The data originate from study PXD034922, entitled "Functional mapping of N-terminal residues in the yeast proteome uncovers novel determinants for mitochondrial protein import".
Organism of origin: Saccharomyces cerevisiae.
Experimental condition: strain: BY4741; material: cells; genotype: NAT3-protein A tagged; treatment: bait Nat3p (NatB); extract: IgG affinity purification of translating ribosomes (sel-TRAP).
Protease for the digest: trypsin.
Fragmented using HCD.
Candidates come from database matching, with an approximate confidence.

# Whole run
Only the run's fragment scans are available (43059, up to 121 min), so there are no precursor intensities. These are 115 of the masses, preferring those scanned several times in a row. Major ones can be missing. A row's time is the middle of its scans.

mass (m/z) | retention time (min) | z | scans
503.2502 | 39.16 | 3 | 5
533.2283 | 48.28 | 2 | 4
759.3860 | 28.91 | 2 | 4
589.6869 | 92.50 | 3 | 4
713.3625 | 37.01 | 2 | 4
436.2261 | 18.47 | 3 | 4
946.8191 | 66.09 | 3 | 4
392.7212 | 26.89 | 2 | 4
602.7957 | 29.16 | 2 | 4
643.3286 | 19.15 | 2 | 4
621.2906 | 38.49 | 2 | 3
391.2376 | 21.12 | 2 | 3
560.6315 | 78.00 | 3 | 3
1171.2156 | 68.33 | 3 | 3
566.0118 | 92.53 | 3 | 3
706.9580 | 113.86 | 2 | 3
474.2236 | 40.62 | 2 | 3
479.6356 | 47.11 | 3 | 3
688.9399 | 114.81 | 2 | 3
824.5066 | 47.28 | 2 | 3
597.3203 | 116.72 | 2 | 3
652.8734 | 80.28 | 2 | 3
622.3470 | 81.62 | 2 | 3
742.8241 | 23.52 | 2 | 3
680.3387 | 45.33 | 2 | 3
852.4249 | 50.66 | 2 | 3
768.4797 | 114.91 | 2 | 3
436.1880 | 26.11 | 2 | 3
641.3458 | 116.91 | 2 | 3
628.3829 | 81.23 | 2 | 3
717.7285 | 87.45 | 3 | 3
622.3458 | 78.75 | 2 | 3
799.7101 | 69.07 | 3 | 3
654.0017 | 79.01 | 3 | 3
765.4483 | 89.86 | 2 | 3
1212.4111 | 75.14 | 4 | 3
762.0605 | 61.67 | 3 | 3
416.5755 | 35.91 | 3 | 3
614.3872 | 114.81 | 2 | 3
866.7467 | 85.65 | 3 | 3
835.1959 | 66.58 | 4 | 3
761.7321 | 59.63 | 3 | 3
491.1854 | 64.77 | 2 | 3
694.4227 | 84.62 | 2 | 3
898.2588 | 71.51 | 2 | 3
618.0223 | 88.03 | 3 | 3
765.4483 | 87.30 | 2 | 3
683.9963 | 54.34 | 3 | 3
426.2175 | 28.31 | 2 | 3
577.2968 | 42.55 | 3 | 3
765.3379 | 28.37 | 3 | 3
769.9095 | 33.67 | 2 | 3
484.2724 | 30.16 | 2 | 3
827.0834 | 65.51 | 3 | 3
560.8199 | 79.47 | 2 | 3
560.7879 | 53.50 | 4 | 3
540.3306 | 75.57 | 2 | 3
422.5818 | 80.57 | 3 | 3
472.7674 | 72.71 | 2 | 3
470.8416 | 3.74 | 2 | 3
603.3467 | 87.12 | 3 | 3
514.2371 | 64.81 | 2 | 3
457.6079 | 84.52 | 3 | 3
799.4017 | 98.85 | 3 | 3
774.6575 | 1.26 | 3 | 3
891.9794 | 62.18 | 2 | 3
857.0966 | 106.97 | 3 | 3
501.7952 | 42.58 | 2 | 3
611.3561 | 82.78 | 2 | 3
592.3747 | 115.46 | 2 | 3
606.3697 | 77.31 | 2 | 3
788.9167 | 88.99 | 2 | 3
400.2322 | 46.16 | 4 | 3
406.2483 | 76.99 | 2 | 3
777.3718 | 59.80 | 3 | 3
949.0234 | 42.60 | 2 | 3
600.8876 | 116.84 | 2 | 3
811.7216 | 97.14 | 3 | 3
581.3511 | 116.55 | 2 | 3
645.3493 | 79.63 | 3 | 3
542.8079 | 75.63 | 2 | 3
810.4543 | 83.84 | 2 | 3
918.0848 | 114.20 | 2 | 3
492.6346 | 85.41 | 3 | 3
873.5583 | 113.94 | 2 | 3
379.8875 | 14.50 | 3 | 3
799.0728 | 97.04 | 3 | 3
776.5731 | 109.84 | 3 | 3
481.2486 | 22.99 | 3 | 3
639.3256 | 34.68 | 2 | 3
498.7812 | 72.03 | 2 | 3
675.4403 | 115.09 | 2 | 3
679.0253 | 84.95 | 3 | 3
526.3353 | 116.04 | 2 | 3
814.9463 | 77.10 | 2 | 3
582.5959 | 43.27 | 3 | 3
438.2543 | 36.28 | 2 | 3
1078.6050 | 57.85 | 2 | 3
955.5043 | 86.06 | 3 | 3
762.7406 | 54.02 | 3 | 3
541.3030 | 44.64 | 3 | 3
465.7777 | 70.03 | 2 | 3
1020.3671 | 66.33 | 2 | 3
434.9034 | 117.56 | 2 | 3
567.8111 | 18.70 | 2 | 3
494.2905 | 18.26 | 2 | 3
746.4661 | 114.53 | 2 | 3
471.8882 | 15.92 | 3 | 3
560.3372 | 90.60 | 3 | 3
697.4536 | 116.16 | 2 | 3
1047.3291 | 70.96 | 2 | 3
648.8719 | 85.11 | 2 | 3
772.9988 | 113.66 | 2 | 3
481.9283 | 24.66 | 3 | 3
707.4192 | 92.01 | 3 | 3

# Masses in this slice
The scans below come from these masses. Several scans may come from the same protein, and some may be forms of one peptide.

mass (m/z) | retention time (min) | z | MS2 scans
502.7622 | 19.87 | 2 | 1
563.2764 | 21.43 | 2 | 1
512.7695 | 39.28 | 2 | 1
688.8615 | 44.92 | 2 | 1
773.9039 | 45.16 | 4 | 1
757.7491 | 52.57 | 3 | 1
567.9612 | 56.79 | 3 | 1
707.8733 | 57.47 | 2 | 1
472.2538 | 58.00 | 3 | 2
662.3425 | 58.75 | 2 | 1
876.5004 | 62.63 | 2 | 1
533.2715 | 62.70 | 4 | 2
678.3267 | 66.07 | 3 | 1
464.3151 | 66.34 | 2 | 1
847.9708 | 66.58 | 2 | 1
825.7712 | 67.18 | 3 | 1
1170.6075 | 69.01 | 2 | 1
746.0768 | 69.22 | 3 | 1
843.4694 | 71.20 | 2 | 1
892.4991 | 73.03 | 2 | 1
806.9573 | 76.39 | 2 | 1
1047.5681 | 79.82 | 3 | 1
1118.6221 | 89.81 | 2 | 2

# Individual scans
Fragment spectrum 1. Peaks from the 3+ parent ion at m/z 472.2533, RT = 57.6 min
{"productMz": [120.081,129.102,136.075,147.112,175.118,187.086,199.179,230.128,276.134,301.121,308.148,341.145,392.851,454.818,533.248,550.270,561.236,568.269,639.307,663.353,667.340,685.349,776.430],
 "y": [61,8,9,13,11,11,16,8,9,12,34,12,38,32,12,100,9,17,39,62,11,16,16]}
Candidate sequences:
#1 NPQDIALLNNFR (good, 90%)
Protein: Transcriptional regulatory protein DOT6 (DOT6, P40059)
Fragment matches: 120.081 (immonium F) | 175.118 (y1) | 341.145 (int(PQD)) | 533.248 (y4-NH3) | 550.270 (y4) | 568.269 (b5) | 639.307 (b6) | 663.353 (y5) | 776.430 (y6)

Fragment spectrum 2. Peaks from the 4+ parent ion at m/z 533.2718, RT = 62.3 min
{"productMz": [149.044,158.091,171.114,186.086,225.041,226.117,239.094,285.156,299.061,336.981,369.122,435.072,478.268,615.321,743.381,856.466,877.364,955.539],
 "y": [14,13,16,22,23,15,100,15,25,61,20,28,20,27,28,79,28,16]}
Candidate sequences:
#1 FKNNEDELNAVIQHLMSK (good, 90%)
Protein: ATP-dependent RNA helicase MAK5 (MAK5, P38112)
Fragment matches: 285.156 (int(NAV)) | 478.268 (y4) | 615.321 (y5) | 743.381 (y6) | 856.466 (y7) | 877.364 (b7) | 955.539 (y8)

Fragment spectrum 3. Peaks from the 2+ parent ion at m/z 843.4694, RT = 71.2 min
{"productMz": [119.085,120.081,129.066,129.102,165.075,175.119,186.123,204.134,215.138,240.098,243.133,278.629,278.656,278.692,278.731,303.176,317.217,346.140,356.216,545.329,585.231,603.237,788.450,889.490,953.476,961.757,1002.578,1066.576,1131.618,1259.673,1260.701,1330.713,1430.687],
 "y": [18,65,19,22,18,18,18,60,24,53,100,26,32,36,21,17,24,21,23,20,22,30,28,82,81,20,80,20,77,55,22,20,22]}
Candidate sequences:
#1 LELAQELTMLQLQR (firm, 99%)
Protein: Transcription factor MBP1 (MBP1, P39678)
Fragment matches: 175.119 (y1) | 215.138 (a2) | 243.133 (b2) | 303.176 (y2) | 356.216 (b3) | 788.450 (y6) | 889.490 (y7) | 1002.578 (y8) | 1131.618 (y9) | 1259.673 (y10) | 1330.713 (y11)

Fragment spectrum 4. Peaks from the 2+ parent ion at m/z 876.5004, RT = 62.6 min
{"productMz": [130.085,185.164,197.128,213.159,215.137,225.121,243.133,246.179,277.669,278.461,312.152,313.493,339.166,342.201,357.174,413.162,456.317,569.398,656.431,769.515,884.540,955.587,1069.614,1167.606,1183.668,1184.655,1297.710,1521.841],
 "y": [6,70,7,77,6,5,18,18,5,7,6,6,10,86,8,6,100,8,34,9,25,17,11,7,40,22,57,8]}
Candidate sequences:
#1 VIEINGGNADISLPIVK (firm, 99%)
Protein: RQC trigger complex subunit CUE3 (CUE3, P53137)
Fragment matches: 130.085 (y1-NH3) | 185.164 (a2) | 213.159 (b2) | 215.137 (int(IE-CO)) | 225.121 (int(IE-H2O)) | 243.133 (int(IE)) | 246.179 (y2) | 339.166 (int(EIN-H2O)) | 342.201 (b3) | 357.174 (int(EIN)) | 456.317 (y4) | 569.398 (y5) | 656.431 (y6) | 769.515 (y7) | 884.540 (y8) | 955.587 (y9) | 1069.614 (y10) | 1183.668 (y12) | 1297.710 (y13) | 1521.841 (y15-H2O)

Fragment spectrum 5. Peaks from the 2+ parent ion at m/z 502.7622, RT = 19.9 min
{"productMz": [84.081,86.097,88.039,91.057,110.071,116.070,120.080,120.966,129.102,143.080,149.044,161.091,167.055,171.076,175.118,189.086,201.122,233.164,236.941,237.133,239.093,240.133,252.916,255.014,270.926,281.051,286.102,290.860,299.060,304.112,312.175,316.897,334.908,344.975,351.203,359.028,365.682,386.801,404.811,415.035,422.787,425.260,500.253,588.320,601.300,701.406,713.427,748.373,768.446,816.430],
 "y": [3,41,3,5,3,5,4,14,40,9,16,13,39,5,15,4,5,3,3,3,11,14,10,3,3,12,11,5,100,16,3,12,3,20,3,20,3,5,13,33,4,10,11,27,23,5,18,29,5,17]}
Candidate sequences:
#1 STDIYIHR (firm, 99%)
Protein: ATP-dependent RNA helicase MAK5 (MAK5, P38112)
Fragment matches: 86.097 (immonium L/I) | 88.039 (immonium D) | 110.071 (immonium H) | 161.091 (a2) | 171.076 (b2-H2O) | 175.118 (y1) | 189.086 (b2) | 286.102 (b3-H2O) | 304.112 (b3) | 312.175 (y2) | 351.203 (y5++) | 425.260 (y3) | 588.320 (y4) | 701.406 (y5) | 816.430 (y6)

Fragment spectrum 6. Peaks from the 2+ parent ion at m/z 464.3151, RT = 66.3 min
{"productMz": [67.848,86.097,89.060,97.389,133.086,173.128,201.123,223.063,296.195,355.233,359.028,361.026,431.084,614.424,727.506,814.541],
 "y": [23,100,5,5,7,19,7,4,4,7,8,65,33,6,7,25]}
Candidate sequences:
#1 ISILQLLK (tentative, 40%)
#2 LSIIQIIK (tentative, 40%)
Protein: Transcription initiation factor TFIID subunit 3 (TAF3, Q12297) (or a close relative), if the peptide is right
Fragment matches (best match): 86.097 (immonium L/I) | 173.128 (a2) | 201.123 (b2) | 296.195 (b3-H2O) | 355.233 (int(ILQ)) | 614.424 (y5) | 727.506 (y6) | 814.541 (y7)

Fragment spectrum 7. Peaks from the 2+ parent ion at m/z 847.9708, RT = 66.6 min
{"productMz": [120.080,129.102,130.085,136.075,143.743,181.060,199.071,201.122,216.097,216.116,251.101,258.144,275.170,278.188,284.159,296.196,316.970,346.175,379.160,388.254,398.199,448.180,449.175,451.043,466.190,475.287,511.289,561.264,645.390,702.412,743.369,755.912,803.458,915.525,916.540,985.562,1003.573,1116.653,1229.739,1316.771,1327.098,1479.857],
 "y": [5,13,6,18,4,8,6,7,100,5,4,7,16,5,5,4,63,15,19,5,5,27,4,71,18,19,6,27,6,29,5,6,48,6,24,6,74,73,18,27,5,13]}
Candidate sequences:
#1 SQYSILSLTGGLSIQK (firm, 99%)
Protein: ATP-dependent RNA helicase MAK5 (MAK5, P38112)
Fragment matches: 129.102 (y1-H2O) | 130.085 (y1-NH3) | 136.075 (immonium Y) | 199.071 (b2-NH3) | 201.122 (int(SI)) | 216.097 (b2) | 251.101 (int(YS)) | 258.144 (y2-NH3) | 275.170 (y2) | 379.160 (b3) | 388.254 (y3) | 448.180 (b4-H2O) | 466.190 (b4) | 475.287 (y4) | 561.264 (b5-H2O) | 645.390 (y6) | 702.412 (y7) | 803.458 (y8) | 916.540 (y9) | 985.562 (y10-H2O) | 1003.573 (y10) | 1116.653 (y11) | 1229.739 (y12) | 1316.771 (y13)

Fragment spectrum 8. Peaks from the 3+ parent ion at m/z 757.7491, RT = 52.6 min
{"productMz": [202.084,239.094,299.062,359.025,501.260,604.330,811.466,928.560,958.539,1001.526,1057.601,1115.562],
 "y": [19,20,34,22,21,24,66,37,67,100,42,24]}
Candidate sequences:
#1 KIVENAGVFVVNPSNVEAVASK (good, 90%)
Protein: Transcription elongation factor SPT5 (SPT5, P27692)
Fragment matches: 202.084 (int(SN)) | 501.260 (y10++) | 604.330 (y6) | 811.466 (b8) | 958.539 (b9) | 1001.526 (y10) | 1057.601 (b10) | 1115.562 (y11)

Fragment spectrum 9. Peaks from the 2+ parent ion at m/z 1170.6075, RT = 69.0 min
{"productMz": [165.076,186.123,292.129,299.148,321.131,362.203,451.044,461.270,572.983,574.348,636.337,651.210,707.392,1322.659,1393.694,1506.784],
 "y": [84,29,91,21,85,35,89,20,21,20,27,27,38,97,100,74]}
Candidate sequences:
#1 YQLSQTLLAYDNNIELVTNK (good, 90%)
Protein: RQC trigger complex subunit CUE3 (CUE3, P53137)
Fragment matches: 292.129 (b2) | 362.203 (y3) | 461.270 (y4) | 1322.659 (y11) | 1393.694 (y12) | 1506.784 (y13)

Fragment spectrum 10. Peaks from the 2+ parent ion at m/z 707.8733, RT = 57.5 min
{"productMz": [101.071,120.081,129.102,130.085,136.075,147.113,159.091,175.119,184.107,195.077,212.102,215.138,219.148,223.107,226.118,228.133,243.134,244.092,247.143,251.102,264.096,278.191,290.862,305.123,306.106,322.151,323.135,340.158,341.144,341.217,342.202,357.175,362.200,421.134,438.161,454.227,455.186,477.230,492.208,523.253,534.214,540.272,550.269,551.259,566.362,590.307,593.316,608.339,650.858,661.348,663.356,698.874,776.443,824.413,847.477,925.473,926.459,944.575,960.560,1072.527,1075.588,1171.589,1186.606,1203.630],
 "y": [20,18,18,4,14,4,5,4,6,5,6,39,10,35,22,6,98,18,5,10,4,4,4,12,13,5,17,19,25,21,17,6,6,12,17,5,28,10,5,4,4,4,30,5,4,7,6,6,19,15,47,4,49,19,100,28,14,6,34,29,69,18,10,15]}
The same neutral mass as scan 1, at another charge and at about the same time. Recurring here: scan 1's y1, y4, y5 and y6.
Candidate sequences:
#1 NPQDIALLNNFR (firm, 99%)
Protein: Transcriptional regulatory protein DOT6 (DOT6, P40059)
Fragment matches: 101.071 (immonium Q) | 120.081 (immonium F) | 175.119 (y1) | 184.107 (a2) | 195.077 (b2-NH3) | 212.102 (b2) | 226.118 (int(PQ)) | 228.133 (int(LN)) | 244.092 (int(QD)) | 322.151 (b3-H2O) | 323.135 (b3-NH3) | 340.158 (b3) | 341.144 (int(PQD)) | 341.217 (int(LLN)) | 357.175 (int(QDI)) | 438.161 (b4-NH3) | 454.227 (int(PQDI)) | 455.186 (b4) | 550.269 (y4) | 593.316 (y10-H2O++) | 650.858 (y11++) | 663.356 (y5) | 698.874 (p-H2O++) | 776.443 (y6) | 847.477 (y7) | 960.560 (y8) | 1075.588 (y9) | 1186.606 (y10-NH3) | 1203.630 (y10)

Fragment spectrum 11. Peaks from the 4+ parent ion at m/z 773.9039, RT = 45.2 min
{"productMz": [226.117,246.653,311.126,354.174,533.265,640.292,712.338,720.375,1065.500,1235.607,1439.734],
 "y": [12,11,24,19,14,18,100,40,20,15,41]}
Candidate sequences:
#1 RSSFAYPQQVAITTTPSSPNSSHVLLSSK at M+2 (tentative, 60%)
Protein: Transcriptional regulatory protein DOT6 (DOT6, P40059), if the peptide is right
Fragment matches: 226.117 (int(PQ)) | 354.174 (int(PQQ)) | 533.265 (b9++) | 712.338 (b6) | 720.375 (y14++) | 1065.500 (b9) | 1235.607 (b11) | 1439.734 (y14)

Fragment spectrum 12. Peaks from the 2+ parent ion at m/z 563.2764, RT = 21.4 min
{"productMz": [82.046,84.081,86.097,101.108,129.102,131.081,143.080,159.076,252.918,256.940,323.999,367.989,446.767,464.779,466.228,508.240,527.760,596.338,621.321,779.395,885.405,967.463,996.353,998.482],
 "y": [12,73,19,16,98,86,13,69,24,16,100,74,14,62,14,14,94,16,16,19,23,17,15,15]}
Candidate sequences:
#1 SASTSAIMETK (good, 90%)
Protein: Transcription factor MBP1 (MBP1, P39678)
Fragment matches: 84.081 (immonium K-NH3) | 86.097 (immonium L/I) | 101.108 (immonium K) | 129.102 (y1-H2O) | 131.081 (a2) | 159.076 (b2) | 508.240 (y4) | 621.321 (y5) | 779.395 (y7) | 967.463 (y9)

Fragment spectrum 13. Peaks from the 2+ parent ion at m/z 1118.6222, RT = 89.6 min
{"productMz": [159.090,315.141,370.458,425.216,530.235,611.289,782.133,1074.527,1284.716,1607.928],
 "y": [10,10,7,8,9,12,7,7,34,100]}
Candidate sequences:
#1 WQNTVPLLPIETDILSQLR (tentative, 60%)
Protein: ATP-dependent RNA helicase MAK5 (MAK5, P38112), if the peptide is right
Fragment matches: 159.090 (immonium W) | 315.141 (b2) | 530.235 (b4) | 611.289 (b5-H2O) | 1284.716 (y11) | 1607.928 (y14)

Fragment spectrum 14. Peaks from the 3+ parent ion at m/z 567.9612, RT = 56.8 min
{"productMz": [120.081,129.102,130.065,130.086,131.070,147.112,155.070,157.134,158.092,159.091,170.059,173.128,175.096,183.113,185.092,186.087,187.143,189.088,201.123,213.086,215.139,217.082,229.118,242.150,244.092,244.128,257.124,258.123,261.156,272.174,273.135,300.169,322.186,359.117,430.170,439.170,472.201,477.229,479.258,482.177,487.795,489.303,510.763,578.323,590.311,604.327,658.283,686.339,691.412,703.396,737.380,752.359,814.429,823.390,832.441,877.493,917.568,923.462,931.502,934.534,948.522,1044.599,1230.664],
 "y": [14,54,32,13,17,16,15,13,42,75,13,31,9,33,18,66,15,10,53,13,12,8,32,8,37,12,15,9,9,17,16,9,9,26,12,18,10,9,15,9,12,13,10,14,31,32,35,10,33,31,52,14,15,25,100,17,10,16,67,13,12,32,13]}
Candidate sequences:
#1 LDDQWLVEVDDKVK (firm, 99%)
Protein: Regulator of ribosome biosynthesis (RRS1, Q08746)
Fragment matches: 129.102 (y1-H2O) | 130.086 (y1-NH3) | 147.112 (y1) | 159.091 (immonium W) | 201.123 (a2) | 229.118 (b2) | 244.092 (int(DQ)) | 244.128 (int(DK)) | 272.174 (int(WL-CO)) | 300.169 (int(WL)) | 359.117 (int(DDQ)) | 430.170 (int(DQW)) | 472.201 (b4) | 489.303 (y4) | 604.327 (y5) | 658.283 (b5) | 703.396 (y6) | 737.380 (y12++) | 814.429 (y7-H2O) | 832.441 (y7) | 931.502 (y8) | 1044.599 (y9) | 1230.664 (y10)

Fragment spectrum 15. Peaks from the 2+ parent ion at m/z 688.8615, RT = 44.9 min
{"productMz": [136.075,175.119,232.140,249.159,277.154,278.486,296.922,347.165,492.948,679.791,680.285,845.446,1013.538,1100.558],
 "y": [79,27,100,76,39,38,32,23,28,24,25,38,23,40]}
Candidate sequences:
#1 YISPAANSLIN[Deamidated]GR (firm, 99%)
Protein: U3 small nucleolar RNA-associated protein 25 (UTP25, P40498)
Fragment matches: 136.075 (immonium Y) | 175.119 (y1) | 232.140 (y2) | 249.159 (a2) | 277.154 (b2) | 347.165 (y3) | 845.446 (y8) | 1013.538 (y10) | 1100.558 (y11)

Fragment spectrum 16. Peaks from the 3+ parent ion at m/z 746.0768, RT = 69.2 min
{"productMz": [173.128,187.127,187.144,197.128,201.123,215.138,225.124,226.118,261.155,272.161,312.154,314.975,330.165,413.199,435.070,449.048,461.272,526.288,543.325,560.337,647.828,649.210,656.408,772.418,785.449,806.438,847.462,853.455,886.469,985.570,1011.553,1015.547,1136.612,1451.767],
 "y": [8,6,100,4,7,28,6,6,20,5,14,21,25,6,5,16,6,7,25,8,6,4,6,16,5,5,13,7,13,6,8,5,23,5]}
Candidate sequences:
#1 TLDTLLQTTLHLNPDVSINK (good, 90%)
Protein: Vacuolar protein sorting-associated protein 35 (VPS35, P34110)
Fragment matches: 173.128 (int(SI-CO)) | 187.144 (a2) | 197.128 (b2-H2O) | 201.123 (int(SI)) | 215.138 (b2) | 261.155 (y2) | 272.161 (y5-NH3++) | 312.154 (b3-H2O) | 330.165 (b3) | 413.199 (b4-H2O) | 461.272 (y4) | 526.288 (b5-H2O) | 560.337 (y5) | 772.418 (y7) | 785.449 (b7) | 886.469 (y8) | 1011.553 (y18++) | 1136.612 (y10) | 1451.767 (y13)

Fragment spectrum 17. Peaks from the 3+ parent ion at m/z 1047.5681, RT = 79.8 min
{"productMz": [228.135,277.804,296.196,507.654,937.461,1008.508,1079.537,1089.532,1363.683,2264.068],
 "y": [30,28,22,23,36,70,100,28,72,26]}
Candidate sequences:
#1 NLPVTVEKPIPVVYDLGNLAAFDSNVLDK (tentative, 60%)
Protein: Regulator of ribosome biosynthesis (RRS1, Q08746), if the peptide is right
Fragment matches: 228.135 (b2) | 296.196 (int(PVV)) | 937.461 (y8) | 1008.508 (y9) | 1079.537 (y10) | 1363.683 (y13)

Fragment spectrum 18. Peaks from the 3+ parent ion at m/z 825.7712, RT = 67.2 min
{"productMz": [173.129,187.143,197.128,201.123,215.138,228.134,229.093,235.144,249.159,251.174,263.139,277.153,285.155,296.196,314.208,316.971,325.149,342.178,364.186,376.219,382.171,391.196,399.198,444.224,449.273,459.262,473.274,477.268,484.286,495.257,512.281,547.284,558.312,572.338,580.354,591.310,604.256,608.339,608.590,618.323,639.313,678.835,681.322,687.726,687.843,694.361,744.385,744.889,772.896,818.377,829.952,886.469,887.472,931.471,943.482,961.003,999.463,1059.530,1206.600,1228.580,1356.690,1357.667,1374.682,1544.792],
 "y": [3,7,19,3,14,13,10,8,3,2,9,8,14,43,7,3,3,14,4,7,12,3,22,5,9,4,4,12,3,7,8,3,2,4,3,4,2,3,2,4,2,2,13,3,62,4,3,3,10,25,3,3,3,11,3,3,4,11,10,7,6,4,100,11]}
Candidate sequences:
#1 LTVYLNNLGIPAFQIHSSMTQK (firm, 99%)
Protein: ATP-dependent RNA helicase MAK5 (MAK5, P38112)
Fragment matches: 173.129 (int(TV-CO)) | 187.143 (a2) | 197.128 (b2-H2O) | 201.123 (int(TV)) | 215.138 (b2) | 228.134 (int(LN)) | 229.093 (int(NN)) | 235.144 (int(VY-CO)) | 249.159 (int(YL-CO)) | 263.139 (int(VY)) | 277.153 (int(YL)) | 285.155 (int(NLG)) | 296.196 (b3-H2O) | 314.208 (b3) | 342.178 (int(LNN)) | 364.186 (int(TVY)) | 376.219 (y3) | 391.196 (int(YLN)) | 399.198 (int(NNLG)) | 444.224 (int(PAFQ)) | 449.273 (a4) | 459.262 (b4-H2O) | 477.268 (b4) | 572.338 (b5-H2O) | 639.313 (y11++) | 678.835 (y12-H2O++) | 681.322 (y6) | 687.843 (y12++) | 744.385 (y13++) | 744.889 (y13++ M+1) | 772.896 (y14++) | 818.377 (y7) | 886.469 (y16++) | 931.471 (y8) | 943.482 (y17++) | 1059.530 (y9) | 1206.600 (y10) | 1356.690 (y12-H2O) | 1357.667 (y12-NH3) | 1374.682 (y12) | 1544.792 (y14)

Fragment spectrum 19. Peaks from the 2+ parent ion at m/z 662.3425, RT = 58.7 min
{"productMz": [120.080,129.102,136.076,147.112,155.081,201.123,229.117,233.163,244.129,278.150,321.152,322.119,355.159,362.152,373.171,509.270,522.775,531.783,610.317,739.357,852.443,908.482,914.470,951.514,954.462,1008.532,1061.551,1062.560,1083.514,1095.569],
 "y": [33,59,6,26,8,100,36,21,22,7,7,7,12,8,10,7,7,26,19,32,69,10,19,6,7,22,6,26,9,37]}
Candidate sequences:
#1 DLSGVLETNTFK (firm, 99%)
Protein: Protein NUD1 (NUD1, P32336)
Fragment matches: 120.080 (immonium F) | 129.102 (y1-H2O) | 147.112 (y1) | 201.123 (a2) | 229.117 (b2) | 244.129 (int(SGV)) | 355.159 (b4-H2O) | 373.171 (b4) | 509.270 (y4) | 610.317 (y5) | 739.357 (y6) | 852.443 (y7) | 951.514 (y8) | 1008.532 (y9) | 1095.569 (y10)

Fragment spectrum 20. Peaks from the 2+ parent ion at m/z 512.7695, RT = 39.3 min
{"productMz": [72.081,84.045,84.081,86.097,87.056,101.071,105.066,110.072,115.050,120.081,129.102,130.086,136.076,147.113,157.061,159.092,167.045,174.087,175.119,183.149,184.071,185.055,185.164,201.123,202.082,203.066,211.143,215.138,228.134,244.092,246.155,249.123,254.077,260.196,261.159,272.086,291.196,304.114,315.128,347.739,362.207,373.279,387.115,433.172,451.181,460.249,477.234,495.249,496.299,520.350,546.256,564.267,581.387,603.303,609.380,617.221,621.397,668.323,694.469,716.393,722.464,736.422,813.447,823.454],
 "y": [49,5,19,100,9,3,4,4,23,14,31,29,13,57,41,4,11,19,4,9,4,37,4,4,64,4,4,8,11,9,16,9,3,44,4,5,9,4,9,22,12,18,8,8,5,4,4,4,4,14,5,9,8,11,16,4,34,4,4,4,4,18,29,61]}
Candidate sequences:
#1 SNSDTFLLK (firm, 99%)
Protein: ATP-dependent RNA helicase MAK5 (MAK5, P38112)
Fragment matches: 84.081 (immonium K-NH3) | 86.097 (immonium L/I) | 87.056 (immonium N) | 120.081 (immonium F) | 129.102 (y1-H2O) | 130.086 (y1-NH3) | 147.113 (y1) | 174.087 (a2) | 184.071 (b2-H2O) | 185.055 (b2-NH3) | 202.082 (b2) | 203.066 (int(SD)) | 249.123 (int(TF)) | 260.196 (y2) | 261.159 (int(FL)) | 272.086 (b3-NH3) | 304.114 (int(SDT)) | 362.207 (int(TFL)) | 373.279 (y3) | 387.115 (b4-NH3) | 451.181 (int(SDTF)) | 460.249 (y8-H2O++) | 477.234 (int(DTFL)) | 520.350 (y4) | 621.397 (y5) | 736.422 (y6) | 823.454 (y7)

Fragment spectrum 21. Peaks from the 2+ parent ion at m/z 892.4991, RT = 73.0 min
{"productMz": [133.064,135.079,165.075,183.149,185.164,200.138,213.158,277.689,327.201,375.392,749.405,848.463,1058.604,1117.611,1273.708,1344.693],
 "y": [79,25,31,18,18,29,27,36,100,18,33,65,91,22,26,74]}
Candidate sequences:
#1 VLNLN[Deamidated]GNPLVSIVESSK (fair, 80%)
#2 VLNLNGN[Deamidated]PLVSIVESSK (speculative, 10%)
Protein: Protein NUD1 (NUD1, P32336)
Fragment matches (best match): 185.164 (a2) | 213.158 (b2) | 327.201 (b3) | 749.405 (y7) | 848.463 (y8) | 1058.604 (y10) | 1344.693 (y13)

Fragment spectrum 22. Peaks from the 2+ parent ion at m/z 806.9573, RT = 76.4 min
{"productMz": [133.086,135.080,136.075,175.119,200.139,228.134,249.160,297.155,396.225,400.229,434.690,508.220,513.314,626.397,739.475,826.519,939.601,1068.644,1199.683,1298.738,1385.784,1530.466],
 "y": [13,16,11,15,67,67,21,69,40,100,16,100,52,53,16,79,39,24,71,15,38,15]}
Candidate sequences:
#1 NLSVMELSILLPQR (firm, 99%)
Protein: Transcriptional regulatory protein DOT6 (DOT6, P40059)
Fragment matches: 175.119 (y1) | 200.139 (a2) | 228.134 (b2) | 297.155 (b3-H2O) | 396.225 (b4-H2O) | 400.229 (y3) | 513.314 (y4) | 626.397 (y5) | 739.475 (y6) | 826.519 (y7) | 939.601 (y8) | 1068.644 (y9) | 1199.683 (y10) | 1298.738 (y11) | 1385.784 (y12)

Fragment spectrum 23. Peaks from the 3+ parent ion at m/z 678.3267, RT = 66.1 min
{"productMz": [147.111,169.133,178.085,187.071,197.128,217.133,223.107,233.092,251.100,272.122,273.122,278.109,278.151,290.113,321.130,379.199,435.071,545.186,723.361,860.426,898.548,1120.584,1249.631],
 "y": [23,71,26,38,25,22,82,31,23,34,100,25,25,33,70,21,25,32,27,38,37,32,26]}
Candidate sequences:
#1 YSGVDVYEFIHSTGSIMK (good, 90%)
Protein: Transcription factor MBP1 (MBP1, P39678)
Fragment matches: 147.111 (y1) | 223.107 (a2) | 233.092 (b2-H2O) | 251.100 (b2) | 272.122 (int(GVD)) | 278.151 (y2) | 290.113 (b3-H2O) | 723.361 (y7) | 860.426 (y8) | 1120.584 (y10) | 1249.631 (y11)

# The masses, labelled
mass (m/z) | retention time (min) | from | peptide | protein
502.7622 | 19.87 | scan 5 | STDIYIHR | MAK5
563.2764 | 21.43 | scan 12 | SASTSAIMETK | MBP1
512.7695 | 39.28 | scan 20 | SNSDTFLLK | MAK5
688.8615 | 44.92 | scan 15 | YISPAANSLIN[Deamidated]GR | UTP25
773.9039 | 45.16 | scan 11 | RSSFAYPQQVAITTTPSSPNSSHVLLSSK at M+2 (uncertain) | DOT6, if the peptide is right
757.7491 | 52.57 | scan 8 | KIVENAGVFVVNPSNVEAVASK | SPT5
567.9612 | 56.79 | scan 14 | LDDQWLVEVDDKVK | RRS1
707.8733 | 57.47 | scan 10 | NPQDIALLNNFR | DOT6
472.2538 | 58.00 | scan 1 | NPQDIALLNNFR | DOT6
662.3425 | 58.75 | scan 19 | DLSGVLETNTFK | NUD1
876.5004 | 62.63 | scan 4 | VIEINGGNADISLPIVK | CUE3
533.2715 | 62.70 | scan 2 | FKNNEDELNAVIQHLMSK | MAK5
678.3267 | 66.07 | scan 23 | YSGVDVYEFIHSTGSIMK | MBP1
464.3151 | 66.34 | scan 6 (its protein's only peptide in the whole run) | ISILQLLK (only a guess) | TAF3 (or a close relative), if the peptide is right (rests on one peptide)
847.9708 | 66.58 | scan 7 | SQYSILSLTGGLSIQK | MAK5
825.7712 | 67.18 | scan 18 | LTVYLNNLGIPAFQIHSSMTQK | MAK5
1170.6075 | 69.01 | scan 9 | YQLSQTLLAYDNNIELVTNK | CUE3
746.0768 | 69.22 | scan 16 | TLDTLLQTTLHLNPDVSINK | VPS35
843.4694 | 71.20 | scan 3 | LELAQELTMLQLQR | MBP1
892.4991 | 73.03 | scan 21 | VLNLN[Deamidated]GNPLVSIVESSK (uncertain) | NUD1
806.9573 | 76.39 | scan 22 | NLSVMELSILLPQR | DOT6
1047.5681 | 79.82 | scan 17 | NLPVTVEKPIPVVYDLGNLAAFDSNVLDK (uncertain) | RRS1, if the peptide is right
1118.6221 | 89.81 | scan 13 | WQNTVPLLPIETDILSQLR (uncertain) | MAK5, if the peptide is right

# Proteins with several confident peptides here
- Scans 1, 10 and 22: 2 peptides of Transcriptional regulatory protein DOT6 (DOT6, P40059). These scans cover residues 454-467 and 607-618 of its 670 residues. Scan 11 may belong here too.
- Scans 2, 5, 7, 18 and 20: 5 peptides of ATP-dependent RNA helicase MAK5 (MAK5, P38112). These scans cover residues 274-289, 400-417, 479-500, 559-566 and 686-694 of its 773 residues. Scan 13 may belong here too.
- Scans 3, 12 and 23: 3 peptides of Transcription factor MBP1 (MBP1, P39678). These scans cover residues 10-27, 131-141 and 751-764 of its 833 residues.
- Scans 4 and 9: 2 peptides of RQC trigger complex subunit CUE3 (CUE3, P53137). These scans cover residues 8-24 and 334-353 of its 624 residues.
- Scans 19 and 21: 2 peptides of Protein NUD1 (NUD1, P32336). These scans cover residues 138-149 and 646-662 of its 851 residues.